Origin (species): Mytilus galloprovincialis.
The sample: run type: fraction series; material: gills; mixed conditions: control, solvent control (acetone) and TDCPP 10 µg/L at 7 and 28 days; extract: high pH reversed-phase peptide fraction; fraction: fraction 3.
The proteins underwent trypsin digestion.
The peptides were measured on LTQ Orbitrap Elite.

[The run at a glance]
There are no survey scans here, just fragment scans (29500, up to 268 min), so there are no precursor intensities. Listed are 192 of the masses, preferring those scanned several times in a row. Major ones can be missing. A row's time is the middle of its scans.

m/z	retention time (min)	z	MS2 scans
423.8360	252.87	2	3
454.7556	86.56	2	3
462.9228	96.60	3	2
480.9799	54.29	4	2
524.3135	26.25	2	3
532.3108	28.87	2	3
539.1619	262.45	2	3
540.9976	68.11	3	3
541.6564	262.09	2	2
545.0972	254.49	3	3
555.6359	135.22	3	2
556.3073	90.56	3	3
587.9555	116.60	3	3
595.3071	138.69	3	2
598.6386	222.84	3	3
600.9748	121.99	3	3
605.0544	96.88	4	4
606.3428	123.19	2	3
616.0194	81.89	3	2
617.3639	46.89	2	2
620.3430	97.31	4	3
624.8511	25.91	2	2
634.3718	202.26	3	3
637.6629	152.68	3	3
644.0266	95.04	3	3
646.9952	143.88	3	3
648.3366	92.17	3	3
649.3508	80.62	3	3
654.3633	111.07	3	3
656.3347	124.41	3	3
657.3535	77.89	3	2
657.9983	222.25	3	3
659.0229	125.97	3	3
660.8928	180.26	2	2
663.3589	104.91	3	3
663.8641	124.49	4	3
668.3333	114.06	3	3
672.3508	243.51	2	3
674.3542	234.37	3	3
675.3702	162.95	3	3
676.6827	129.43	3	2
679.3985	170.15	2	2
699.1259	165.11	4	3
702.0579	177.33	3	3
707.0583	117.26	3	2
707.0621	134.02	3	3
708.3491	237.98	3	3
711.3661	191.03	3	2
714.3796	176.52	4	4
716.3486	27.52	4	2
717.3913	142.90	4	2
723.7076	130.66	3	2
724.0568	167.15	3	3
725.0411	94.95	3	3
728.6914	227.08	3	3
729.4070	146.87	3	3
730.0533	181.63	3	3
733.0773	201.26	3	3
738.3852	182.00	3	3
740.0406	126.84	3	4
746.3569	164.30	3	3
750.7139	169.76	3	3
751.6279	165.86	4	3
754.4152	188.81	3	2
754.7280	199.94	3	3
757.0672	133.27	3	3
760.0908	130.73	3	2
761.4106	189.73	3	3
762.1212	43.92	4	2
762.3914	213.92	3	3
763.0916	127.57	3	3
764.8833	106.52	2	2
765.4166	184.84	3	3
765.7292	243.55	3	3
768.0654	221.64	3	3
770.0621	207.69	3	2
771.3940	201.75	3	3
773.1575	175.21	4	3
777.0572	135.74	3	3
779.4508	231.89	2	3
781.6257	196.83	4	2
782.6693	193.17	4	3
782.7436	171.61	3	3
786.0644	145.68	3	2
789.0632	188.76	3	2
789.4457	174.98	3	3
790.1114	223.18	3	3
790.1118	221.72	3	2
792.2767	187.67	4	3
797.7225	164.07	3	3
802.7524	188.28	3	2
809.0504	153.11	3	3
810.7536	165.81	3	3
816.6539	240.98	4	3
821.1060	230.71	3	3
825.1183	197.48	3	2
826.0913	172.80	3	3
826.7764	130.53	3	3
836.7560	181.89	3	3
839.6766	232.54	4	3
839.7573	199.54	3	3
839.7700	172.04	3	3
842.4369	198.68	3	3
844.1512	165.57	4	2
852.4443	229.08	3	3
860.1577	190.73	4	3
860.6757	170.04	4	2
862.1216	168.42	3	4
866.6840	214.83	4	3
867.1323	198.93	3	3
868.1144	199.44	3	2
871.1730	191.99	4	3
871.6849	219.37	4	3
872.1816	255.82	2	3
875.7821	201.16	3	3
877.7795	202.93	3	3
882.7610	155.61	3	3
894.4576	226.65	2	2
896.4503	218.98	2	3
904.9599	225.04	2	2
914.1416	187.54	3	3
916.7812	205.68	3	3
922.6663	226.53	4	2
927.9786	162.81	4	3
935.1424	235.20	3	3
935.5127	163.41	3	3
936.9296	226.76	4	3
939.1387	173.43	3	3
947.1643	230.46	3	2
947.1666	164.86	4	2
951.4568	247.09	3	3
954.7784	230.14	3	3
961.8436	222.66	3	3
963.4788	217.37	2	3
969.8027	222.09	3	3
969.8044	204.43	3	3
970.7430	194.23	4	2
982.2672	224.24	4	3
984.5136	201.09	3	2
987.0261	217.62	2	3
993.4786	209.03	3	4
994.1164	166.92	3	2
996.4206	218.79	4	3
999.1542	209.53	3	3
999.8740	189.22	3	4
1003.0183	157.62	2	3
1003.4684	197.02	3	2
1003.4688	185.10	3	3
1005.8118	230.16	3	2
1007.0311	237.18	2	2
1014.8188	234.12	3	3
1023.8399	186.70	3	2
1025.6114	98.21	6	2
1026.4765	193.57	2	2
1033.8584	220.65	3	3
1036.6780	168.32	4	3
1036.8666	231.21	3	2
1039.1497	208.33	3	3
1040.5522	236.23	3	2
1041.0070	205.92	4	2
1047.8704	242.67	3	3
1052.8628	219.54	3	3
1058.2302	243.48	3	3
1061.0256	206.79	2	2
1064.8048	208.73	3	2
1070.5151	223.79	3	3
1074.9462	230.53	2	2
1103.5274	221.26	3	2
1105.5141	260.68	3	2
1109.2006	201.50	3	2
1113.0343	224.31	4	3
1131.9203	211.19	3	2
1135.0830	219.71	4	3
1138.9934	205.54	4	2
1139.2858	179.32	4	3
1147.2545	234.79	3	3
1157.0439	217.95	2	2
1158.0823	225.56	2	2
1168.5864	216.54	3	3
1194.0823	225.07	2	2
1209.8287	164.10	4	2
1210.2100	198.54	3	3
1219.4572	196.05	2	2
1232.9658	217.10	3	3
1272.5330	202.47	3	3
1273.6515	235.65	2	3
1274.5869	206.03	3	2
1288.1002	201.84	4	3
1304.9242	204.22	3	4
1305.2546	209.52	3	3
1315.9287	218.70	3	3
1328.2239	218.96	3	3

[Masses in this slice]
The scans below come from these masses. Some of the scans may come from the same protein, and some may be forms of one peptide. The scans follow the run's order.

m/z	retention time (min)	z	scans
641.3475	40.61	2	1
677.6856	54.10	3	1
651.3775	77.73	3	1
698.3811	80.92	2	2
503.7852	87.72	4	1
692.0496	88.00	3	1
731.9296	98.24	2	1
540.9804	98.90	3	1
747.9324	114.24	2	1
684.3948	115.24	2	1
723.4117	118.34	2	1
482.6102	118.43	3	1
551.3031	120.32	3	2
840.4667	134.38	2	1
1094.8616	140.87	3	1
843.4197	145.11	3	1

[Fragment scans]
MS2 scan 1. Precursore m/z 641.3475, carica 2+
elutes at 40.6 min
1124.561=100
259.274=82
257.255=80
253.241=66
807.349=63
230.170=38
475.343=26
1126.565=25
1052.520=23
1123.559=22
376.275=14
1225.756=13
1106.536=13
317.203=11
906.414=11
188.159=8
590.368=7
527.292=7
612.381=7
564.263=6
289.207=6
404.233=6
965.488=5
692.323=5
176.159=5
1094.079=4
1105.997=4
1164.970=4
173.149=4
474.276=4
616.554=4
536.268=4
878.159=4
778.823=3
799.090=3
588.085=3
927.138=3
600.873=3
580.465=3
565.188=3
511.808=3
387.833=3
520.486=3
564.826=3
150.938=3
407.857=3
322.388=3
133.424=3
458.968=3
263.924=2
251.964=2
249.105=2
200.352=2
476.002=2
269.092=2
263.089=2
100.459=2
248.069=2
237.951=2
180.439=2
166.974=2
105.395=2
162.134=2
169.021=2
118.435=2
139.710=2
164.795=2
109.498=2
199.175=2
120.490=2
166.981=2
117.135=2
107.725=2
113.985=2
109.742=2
Interpretation: [+229.1629]-SSC[+57.0215]QDVK[+229.1629]
Est. probability: 99%
Source protein: Sepiapterin reductase (MGAL_10B085214, A0A8B6H4Y6)
Labelled peaks:
cleaved tag	230.170
a1	289.207
b1	317.203
y1	376.275
b2	404.233
y2	475.343
a3	536.268
b3	564.263
y3	590.368
b4	692.323
b5	807.349
b6	906.414
y6	965.488

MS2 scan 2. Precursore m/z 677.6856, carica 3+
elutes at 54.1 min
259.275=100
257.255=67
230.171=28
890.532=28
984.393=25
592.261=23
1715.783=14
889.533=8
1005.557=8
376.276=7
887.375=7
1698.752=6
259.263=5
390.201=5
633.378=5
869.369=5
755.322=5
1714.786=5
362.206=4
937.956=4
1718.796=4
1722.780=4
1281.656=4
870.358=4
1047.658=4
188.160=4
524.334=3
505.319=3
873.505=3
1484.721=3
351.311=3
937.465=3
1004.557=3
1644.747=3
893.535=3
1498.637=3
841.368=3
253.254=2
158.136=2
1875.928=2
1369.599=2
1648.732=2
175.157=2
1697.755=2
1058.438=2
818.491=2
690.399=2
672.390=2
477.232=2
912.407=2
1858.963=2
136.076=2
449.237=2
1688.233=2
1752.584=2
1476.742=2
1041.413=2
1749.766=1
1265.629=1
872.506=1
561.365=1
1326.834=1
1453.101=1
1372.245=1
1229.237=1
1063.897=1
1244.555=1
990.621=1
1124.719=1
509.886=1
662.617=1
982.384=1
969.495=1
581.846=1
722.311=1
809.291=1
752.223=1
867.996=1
Interpretation: [+229.1629]-C[+57.0215]SDYNN[+0.9840]GK[+229.1629]QEK[+229.1629]
Est. probability: 99%
Source protein: Uncharacterized protein (MGAL_10B025067, A0A8B6BE56)
Labelled peaks:
Imm-Y	136.076
cleaved tag	230.171
a1	362.206
y1	376.276
b1	390.201
a2	449.237
b2	477.232
y2	505.319
y5^2	524.334
y6^2	581.846
b3	592.261
y3	633.378
internal-GK[+229.1629]QE	672.390
b4	755.322
a5	841.368
b5	869.369
b6	984.393
b7	1041.413
y5	1047.658

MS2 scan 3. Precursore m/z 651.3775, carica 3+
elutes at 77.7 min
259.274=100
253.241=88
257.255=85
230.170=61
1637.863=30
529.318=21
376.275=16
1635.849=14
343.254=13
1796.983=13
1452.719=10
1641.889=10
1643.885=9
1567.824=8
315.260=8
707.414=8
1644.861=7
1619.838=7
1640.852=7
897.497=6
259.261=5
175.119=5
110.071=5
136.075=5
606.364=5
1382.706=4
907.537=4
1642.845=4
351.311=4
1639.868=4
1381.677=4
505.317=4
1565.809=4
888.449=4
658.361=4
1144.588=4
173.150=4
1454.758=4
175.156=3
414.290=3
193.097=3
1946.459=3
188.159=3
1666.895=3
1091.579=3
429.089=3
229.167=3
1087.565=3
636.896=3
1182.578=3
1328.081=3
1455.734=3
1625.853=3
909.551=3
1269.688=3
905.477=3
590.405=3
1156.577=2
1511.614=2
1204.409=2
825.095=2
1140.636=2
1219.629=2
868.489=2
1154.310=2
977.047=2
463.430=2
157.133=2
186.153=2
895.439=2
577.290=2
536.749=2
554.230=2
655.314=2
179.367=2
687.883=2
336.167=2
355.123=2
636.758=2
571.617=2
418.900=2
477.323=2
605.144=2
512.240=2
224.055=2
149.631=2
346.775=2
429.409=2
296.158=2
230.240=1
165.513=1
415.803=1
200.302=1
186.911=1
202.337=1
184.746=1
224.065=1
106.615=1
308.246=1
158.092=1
Interpretation: [+229.1629]-LADETEK[+229.1629]TTEK[+229.1629]
Est. probability: 90%
Source protein: Tektin (MGAL_10B025588, A0A8B6GPN2)
Labelled peaks:
cleaved tag	230.170
a1	315.260
b1	343.254
y1	376.275
b2	414.290
y2	505.317
b3	529.318
y3	606.364
b4	658.361
y4	707.414
b6	888.449

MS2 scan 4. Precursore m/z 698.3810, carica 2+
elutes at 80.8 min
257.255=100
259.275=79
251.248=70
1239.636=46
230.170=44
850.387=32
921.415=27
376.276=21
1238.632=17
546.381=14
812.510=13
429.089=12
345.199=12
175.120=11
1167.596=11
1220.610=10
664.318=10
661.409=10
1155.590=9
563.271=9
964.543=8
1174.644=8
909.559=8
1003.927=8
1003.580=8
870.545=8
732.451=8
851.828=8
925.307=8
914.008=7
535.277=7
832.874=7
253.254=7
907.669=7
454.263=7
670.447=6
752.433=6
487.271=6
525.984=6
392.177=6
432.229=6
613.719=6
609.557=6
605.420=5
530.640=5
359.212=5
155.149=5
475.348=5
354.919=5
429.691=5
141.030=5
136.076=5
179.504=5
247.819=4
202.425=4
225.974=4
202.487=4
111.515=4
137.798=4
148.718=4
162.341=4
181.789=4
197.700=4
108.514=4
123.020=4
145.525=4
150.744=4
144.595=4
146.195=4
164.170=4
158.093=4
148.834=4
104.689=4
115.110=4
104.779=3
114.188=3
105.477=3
Interpretation: [+229.1629]-DSMTADAVK[+229.1629]
Est. probability: 99%
Source protein: Pyruvate carboxylase (MGAL_10B012216, A0A8B6G4A3)
Labelled peaks:
cleaved tag	230.170
b1	345.199
y1	376.276
b2	432.229
y2	475.348
a3	535.277
y3	546.381
b3	563.271
y4	661.409
b4	664.318
y5	732.451
b6	850.387
b7	921.415
y7	964.543

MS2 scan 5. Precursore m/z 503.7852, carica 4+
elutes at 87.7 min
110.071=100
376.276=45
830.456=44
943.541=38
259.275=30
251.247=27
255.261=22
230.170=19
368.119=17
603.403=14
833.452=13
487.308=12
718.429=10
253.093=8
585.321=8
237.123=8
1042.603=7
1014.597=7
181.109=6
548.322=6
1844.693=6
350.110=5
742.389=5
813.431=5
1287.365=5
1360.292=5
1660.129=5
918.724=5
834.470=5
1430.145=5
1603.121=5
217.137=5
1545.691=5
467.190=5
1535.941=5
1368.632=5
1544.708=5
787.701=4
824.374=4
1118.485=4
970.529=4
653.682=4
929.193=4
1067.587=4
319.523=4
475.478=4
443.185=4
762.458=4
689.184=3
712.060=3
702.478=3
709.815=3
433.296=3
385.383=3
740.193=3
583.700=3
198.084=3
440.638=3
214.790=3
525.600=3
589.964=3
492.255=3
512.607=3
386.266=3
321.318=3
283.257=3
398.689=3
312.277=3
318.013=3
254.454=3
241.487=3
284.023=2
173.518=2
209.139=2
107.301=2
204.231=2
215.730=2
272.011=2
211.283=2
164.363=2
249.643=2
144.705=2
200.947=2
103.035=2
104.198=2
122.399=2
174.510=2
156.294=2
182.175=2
Interpretation: [+229.1629]-RTDIDLVHDDVQK[+229.1629]
Est. probability: 99%
Source protein: Tektin (MGAL_10B025588, A0A8B6GPN2)
Labelled peaks:
Imm-H	110.071
cleaved tag	230.170
internal-HD	253.093
internal-HDD	368.119
y1	376.276
b1	386.266
internal-VHDD	467.190
y2-17	487.308
b3-17	585.321
y3	603.403
y4	718.429
b5-17	813.431
b5	830.456
y5	833.452
b6	943.541
b7	1042.603

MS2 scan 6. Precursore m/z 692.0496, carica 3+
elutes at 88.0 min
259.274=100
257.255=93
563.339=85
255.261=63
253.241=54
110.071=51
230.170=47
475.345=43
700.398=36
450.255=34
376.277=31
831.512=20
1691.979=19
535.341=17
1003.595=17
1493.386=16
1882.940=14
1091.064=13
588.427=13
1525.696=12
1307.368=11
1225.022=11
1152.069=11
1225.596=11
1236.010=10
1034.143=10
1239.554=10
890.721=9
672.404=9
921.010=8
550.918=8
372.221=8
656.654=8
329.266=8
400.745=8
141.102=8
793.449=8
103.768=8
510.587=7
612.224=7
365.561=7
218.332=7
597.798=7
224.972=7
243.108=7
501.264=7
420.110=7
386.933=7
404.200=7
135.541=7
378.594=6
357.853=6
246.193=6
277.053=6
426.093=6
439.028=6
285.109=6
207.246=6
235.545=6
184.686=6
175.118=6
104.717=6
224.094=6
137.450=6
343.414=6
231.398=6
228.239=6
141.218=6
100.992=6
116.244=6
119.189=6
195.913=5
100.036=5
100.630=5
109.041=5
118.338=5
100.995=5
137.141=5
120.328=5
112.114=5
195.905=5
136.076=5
Interpretation: [+229.1629]-GYLHNQEATNEIVK[+229.1629]
Est. probability: 99%
Source protein: Uncharacterized protein (MGAL_10B016429, A0A8B6CE69)
Labelled peaks:
Imm-H	110.071
Imm-Y	136.076
cleaved tag	230.170
y1	376.277
b2	450.255
y2	475.345
a3	535.341
b3	563.339
y3	588.427
a4	672.404
b4	700.398
y5	831.512
y7	1003.595

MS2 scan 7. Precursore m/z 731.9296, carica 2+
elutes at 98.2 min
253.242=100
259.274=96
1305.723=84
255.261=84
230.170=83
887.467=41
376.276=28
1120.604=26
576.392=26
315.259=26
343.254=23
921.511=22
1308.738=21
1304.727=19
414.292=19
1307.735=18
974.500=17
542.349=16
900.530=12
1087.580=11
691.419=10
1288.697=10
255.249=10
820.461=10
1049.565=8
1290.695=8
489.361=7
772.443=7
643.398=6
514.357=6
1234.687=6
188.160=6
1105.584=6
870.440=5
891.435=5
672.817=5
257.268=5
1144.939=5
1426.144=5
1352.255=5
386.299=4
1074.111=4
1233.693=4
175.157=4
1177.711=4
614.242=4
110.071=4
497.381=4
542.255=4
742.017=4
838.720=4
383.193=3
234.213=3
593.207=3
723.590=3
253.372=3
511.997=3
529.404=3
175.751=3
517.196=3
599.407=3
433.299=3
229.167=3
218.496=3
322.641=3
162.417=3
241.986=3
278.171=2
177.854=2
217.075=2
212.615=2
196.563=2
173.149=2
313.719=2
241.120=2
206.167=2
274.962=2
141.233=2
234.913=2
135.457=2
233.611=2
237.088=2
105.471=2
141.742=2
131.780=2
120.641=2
Interpretation: [+229.1629]-LAQTEDSLK[+229.1629]
Est. probability: 99%
Source protein: Tektin (MGAL_10B025588, A0A8B6GPN2)
Labelled peaks:
cleaved tag	230.170
a1	315.259
b1	343.254
y1	376.276
a2	386.299
b2	414.292
y2	489.361
a3	514.357
b3	542.349
y3	576.392
b4	643.398
y4	691.419
b5	772.443
y5	820.461
b6-17	870.440
b6	887.467
y6	921.511
b7	974.500
y7	1049.565
b8	1087.580
y8	1120.604

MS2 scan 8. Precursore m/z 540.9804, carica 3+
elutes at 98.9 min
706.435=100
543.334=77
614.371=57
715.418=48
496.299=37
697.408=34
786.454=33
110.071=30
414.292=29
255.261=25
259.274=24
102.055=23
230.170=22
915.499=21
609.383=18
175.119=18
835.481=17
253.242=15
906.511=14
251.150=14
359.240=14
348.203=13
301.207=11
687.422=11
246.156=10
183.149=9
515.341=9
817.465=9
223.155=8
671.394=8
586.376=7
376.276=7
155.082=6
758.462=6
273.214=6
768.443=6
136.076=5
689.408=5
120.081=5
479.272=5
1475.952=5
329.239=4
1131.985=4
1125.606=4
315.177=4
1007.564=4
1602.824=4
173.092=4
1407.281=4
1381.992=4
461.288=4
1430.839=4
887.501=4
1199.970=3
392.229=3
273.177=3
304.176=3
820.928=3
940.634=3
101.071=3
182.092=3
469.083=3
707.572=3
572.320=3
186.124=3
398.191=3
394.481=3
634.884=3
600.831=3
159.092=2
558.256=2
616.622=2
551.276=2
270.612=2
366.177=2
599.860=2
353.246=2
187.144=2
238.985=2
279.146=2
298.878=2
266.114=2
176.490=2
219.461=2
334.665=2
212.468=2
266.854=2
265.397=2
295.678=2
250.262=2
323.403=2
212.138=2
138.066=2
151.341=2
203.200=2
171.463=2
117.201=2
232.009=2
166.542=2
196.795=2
Interpretation: [+229.1629]-ALEATAEPLHIAR
Est. probability: 99%
Source protein: Tektin (MGAL_10B025588, A0A8B6GPN2)
Labelled peaks:
Imm-E	102.055
Imm-H	110.071
internal-AT-18	155.082
internal-AT	173.092
y1	175.119
internal-LH-28	223.155
cleaved tag	230.170
y2	246.156
internal-LH	251.150
a1	273.214
b1	301.207
internal-PLH	348.203
y3	359.240
b2	414.292
internal-PLHI	461.288
y4-17	479.272
y4	496.299
a3	515.341
b3	543.334
a4	586.376
y5	609.383
b4	614.371
a5	687.422
y6-17	689.408
b5-18	697.408
y6	706.435
b5	715.418
a6	758.462
b6-18	768.443
b6	786.454
y7-18	817.465
y7	835.481
a7	887.501
y8	906.511
b7	915.499
y9	1007.564

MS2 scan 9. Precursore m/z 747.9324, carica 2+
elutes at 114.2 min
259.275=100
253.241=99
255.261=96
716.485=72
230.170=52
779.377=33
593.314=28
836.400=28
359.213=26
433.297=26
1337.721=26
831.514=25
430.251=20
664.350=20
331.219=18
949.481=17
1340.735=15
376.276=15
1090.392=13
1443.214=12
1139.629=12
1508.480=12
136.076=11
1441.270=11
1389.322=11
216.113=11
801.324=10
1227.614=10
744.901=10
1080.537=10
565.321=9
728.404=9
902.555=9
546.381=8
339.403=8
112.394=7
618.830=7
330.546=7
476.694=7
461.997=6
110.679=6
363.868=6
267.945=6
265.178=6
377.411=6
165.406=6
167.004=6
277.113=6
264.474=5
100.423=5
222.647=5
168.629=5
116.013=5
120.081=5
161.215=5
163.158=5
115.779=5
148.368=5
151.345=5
Interpretation: [+229.1629]-EAYAN[+0.9840]GLIGK[+229.1629]
Est. probability: 99%
Source protein: NADH dehydrogenase [ubiquinone] flavoprotein 1, mitochondrial (MGAL_10B050832, A0A8B6BFI3)
Labelled peaks:
Imm-Y	136.076
cleaved tag	230.170
a1	331.219
b1	359.213
y1	376.276
b2	430.251
y2	433.297
y3	546.381
a3	565.321
b3	593.314
b4	664.350
y5	716.485
b5	779.377
y6	831.514
b6	836.400
y7	902.555
b7	949.481

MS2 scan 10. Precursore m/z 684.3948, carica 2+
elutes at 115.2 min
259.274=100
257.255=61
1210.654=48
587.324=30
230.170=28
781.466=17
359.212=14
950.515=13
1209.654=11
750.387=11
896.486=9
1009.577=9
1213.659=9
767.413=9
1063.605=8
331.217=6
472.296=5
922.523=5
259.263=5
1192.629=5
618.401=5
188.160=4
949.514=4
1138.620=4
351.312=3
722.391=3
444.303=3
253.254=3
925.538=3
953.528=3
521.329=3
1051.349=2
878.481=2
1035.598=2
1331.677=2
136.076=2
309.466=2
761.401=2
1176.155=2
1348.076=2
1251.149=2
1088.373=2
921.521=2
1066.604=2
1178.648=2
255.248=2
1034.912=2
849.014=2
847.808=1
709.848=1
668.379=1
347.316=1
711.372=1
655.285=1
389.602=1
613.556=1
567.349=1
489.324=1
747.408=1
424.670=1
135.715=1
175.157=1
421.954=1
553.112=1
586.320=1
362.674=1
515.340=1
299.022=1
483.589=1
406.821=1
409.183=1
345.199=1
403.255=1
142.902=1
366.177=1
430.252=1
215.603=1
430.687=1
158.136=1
Interpretation: none found

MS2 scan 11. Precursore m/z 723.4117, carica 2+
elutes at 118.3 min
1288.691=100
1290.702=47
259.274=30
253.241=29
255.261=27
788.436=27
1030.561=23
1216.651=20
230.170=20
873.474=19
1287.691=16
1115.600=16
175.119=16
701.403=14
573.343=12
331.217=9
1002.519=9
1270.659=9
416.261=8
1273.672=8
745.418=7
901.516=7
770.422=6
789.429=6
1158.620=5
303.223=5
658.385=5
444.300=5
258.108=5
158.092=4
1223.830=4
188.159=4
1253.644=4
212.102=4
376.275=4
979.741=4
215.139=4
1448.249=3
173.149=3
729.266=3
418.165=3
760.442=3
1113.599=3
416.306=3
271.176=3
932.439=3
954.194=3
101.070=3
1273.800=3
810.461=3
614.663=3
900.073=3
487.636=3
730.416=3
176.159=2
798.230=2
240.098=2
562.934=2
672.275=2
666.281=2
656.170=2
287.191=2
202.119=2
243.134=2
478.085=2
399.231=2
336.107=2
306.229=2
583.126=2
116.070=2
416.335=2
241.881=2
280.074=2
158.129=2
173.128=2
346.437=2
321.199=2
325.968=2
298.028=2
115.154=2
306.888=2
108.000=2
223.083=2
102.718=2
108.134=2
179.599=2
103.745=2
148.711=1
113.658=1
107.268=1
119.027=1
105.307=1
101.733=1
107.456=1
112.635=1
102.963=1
Interpretation: [+229.1629]-TLEQSIEQIR
Est. probability: 99%
Source protein: Tektin (MGAL_10B025588, A0A8B6GPN2)
Labelled peaks:
Imm-Q	101.070
y1-17	158.092
y1	175.119
cleaved tag	230.170
y2-17	271.176
a1	303.223
b1	331.217
y3-17	399.231
y3	416.261
a2	416.306
b2	444.300
b3	573.343
y5	658.385
b4	701.403
y6	745.418
a5	760.442
b5-18	770.422
b5	788.436
y7	873.474
b6	901.516
y8	1002.519
b7	1030.561
y9	1115.600
b8	1158.620

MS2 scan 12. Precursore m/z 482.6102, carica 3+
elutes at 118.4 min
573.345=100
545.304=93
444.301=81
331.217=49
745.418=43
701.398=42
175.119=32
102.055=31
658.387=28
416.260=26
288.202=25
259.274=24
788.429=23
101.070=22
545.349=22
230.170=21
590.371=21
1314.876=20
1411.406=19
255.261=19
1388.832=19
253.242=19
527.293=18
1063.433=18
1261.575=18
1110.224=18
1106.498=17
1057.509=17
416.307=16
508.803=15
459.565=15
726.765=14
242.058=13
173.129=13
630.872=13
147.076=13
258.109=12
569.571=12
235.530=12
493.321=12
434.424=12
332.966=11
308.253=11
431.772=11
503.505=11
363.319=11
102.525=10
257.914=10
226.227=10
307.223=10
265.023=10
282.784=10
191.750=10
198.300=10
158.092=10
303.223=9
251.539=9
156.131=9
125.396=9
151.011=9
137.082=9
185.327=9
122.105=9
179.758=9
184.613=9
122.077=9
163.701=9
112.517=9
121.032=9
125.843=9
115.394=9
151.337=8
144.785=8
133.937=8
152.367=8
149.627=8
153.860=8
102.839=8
The same neutral mass as scan 11, at another charge and at about the same time. Shared peaks include that scan's b2, b3, b4, b5, y1, y3, y5 and y6.
Interpretation: [+229.1629]-TLEQSIEQIR
Est. probability: 99%
Source protein: Tektin (MGAL_10B025588, A0A8B6GPN2)
Labelled peaks:
Imm-Q	101.070
Imm-E	102.055
y1-17	158.092
y1	175.119
cleaved tag	230.170
internal-EQ	258.109
y2	288.202
a1	303.223
b1	331.217
y3	416.260
a2	416.307
b2	444.301
y4-18	527.293
y4	545.304
a3	545.349
b3	573.345
y5	658.387
b4	701.398
y6	745.418
b5	788.429

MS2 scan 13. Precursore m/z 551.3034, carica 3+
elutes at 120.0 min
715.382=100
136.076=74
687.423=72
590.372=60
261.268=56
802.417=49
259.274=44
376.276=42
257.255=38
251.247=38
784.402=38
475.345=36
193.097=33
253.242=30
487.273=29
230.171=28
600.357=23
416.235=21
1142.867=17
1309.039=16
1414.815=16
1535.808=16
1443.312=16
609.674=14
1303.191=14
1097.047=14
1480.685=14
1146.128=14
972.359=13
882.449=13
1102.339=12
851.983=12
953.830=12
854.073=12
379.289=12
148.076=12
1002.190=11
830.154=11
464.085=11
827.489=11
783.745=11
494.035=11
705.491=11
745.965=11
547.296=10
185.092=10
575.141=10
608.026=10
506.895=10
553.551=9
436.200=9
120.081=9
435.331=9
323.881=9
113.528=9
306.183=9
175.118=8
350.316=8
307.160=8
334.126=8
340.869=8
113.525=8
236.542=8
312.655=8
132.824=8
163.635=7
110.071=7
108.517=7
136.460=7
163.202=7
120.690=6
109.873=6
Interpretation: [+229.1629]-ADALDSYPDVK[+229.1629]
Est. probability: 99%
Source protein: a variant or close relative of Prostaglandin-H2 D-isomerase / glutathione transferase (MGAL_10B073518, A0A8B6DIX4)
Labelled peaks:
Imm-Y	136.076
cleaved tag	230.171
y1	376.276
b2	416.235
y2	475.345
b3	487.273
y3	590.372
b4	600.357
y4	687.423
b5	715.382
b6-18	784.402
b6	802.417

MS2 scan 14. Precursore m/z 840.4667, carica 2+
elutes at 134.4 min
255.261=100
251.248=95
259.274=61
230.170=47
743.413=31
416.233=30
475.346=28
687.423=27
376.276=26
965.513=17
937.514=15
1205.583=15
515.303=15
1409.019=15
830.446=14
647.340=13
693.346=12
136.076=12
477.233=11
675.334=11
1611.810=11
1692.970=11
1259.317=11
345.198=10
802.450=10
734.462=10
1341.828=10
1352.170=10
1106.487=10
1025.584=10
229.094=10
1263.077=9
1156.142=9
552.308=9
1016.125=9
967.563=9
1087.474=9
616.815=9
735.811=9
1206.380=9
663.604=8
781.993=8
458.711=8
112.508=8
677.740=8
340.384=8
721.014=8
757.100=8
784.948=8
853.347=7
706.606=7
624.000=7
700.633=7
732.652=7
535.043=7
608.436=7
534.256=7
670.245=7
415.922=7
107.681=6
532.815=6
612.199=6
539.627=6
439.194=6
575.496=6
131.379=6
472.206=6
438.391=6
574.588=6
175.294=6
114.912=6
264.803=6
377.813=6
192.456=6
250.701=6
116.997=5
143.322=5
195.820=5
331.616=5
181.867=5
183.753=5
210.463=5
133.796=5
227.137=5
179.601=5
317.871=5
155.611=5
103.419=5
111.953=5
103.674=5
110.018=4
Interpretation: [+229.1629]-ADVLDSYPDVK[+229.1629]
Est. probability: 99%
Source protein: Prostaglandin-H2 D-isomerase / glutathione transferase (MGAL_10B073518, A0A8B6DIX4)
Labelled peaks:
Imm-Y	136.076
cleaved tag	230.170
y1	376.276
b2	416.233
y2	475.346
b3	515.303
y4	687.423
b5	743.413
a6	802.450
b6	830.446
y6	937.514
b9	1205.583

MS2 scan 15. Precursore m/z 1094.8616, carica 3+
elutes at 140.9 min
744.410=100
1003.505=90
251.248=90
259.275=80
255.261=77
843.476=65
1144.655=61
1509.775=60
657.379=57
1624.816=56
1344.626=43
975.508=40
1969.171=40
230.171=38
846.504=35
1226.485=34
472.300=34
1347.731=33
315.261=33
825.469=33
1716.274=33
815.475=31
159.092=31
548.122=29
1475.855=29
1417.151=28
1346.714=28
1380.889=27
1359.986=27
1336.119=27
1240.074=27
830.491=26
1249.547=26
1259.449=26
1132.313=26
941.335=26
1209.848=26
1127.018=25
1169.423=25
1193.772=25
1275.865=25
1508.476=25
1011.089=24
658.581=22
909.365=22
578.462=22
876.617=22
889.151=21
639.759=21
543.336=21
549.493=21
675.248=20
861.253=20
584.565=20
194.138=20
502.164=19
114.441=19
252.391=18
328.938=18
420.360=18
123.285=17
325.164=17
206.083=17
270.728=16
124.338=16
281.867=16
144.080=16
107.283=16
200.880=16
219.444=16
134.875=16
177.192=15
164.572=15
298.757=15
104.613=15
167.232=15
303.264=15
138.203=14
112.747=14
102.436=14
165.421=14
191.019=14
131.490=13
Interpretation: [+229.1629]-IEANSVC[+57.0215]PEDWQDYSDANINK[+229.1629]AER
Est. probability: 99%
Source protein: Tektin (MGAL_10B025588, A0A8B6GPN2)
Labelled peaks:
Imm-W	159.092
cleaved tag	230.171
a1	315.261
b2	472.300
b3	543.336
b4	657.379
b5	744.410
b6-18	825.469
b6	843.476
y5	846.504
a7	975.508
b7	1003.505
y8	1144.655
b10	1344.626
y10	1346.714
y11	1509.775
y12	1624.816

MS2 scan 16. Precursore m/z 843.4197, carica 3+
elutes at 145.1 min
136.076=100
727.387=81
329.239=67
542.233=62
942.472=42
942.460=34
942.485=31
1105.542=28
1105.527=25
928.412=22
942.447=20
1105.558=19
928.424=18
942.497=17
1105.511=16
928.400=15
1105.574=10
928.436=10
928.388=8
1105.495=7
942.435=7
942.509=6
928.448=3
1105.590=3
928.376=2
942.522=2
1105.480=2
Interpretation: [+229.1629]-VPEGDSQYPATLLLTGDHDDR
Est. probability: 90%
Source protein: a variant or close relative of Prolyl endopeptidase (MGAL_10B066831, A0A8B6BMG3)
Labelled peaks:
Imm-Y	136.076
b1	329.239
y4	542.233
b5	727.387
y8	928.412
b7	942.472
b8	1105.542

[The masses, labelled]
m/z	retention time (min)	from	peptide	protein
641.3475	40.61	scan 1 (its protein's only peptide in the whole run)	[+229.1629]-SSC[+57.0215]QDVK[+229.1629]	Sepiapterin reductase (A0A8B6H4Y6) (rests on one peptide)
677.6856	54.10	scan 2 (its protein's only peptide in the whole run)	[+229.1629]-C[+57.0215]SDYNN[+0.9840]GK[+229.1629]QEK[+229.1629]	Uncharacterized protein (A0A8B6BE56) (rests on one peptide)
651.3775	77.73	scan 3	[+229.1629]-LADETEK[+229.1629]TTEK[+229.1629]	Tektin (A0A8B6GPN2)
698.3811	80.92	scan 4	[+229.1629]-DSMTADAVK[+229.1629]	Pyruvate carboxylase (A0A8B6G4A3)
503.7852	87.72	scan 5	[+229.1629]-RTDIDLVHDDVQK[+229.1629]	Tektin (A0A8B6GPN2)
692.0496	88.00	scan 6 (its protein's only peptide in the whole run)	[+229.1629]-GYLHNQEATNEIVK[+229.1629]	Uncharacterized protein (A0A8B6CE69) (rests on one peptide)
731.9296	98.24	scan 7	[+229.1629]-LAQTEDSLK[+229.1629]	Tektin (A0A8B6GPN2)
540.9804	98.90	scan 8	[+229.1629]-ALEATAEPLHIAR	Tektin (A0A8B6GPN2)
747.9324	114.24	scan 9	[+229.1629]-EAYAN[+0.9840]GLIGK[+229.1629]	NADH dehydrogenase [ubiquinone] flavoprotein 1, mitochondrial (A0A8B6BFI3)
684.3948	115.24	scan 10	unknown	-
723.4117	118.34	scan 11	[+229.1629]-TLEQSIEQIR	Tektin (A0A8B6GPN2)
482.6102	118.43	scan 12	[+229.1629]-TLEQSIEQIR	Tektin (A0A8B6GPN2)
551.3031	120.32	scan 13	[+229.1629]-ADALDSYPDVK[+229.1629]	a variant or close relative of Prostaglandin-H2 D-isomerase / glutathione transferase (A0A8B6DIX4)
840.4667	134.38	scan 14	[+229.1629]-ADVLDSYPDVK[+229.1629]	Prostaglandin-H2 D-isomerase / glutathione transferase (A0A8B6DIX4)
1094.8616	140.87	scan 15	[+229.1629]-IEANSVC[+57.0215]PEDWQDYSDANINK[+229.1629]AER	Tektin (A0A8B6GPN2)
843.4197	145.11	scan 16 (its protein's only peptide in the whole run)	[+229.1629]-VPEGDSQYPATLLLTGDHDDR	a variant or close relative of Prolyl endopeptidase (A0A8B6BMG3) (rests on one peptide)

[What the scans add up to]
- Scans 3, 5, 7, 8, 11, 12 and 15: 6 peptides of Tektin (MGAL_10B025588, A0A8B6GPN2). These scans cover residues 44-54, 101-113, 122-134, 153-162, 207-230 and 355-363 of its 402 residues.
- Scans 13 and 14: 2 peptides of Prostaglandin-H2 D-isomerase / glutathione transferase (MGAL_10B073518, A0A8B6DIX4) or of its close relatives.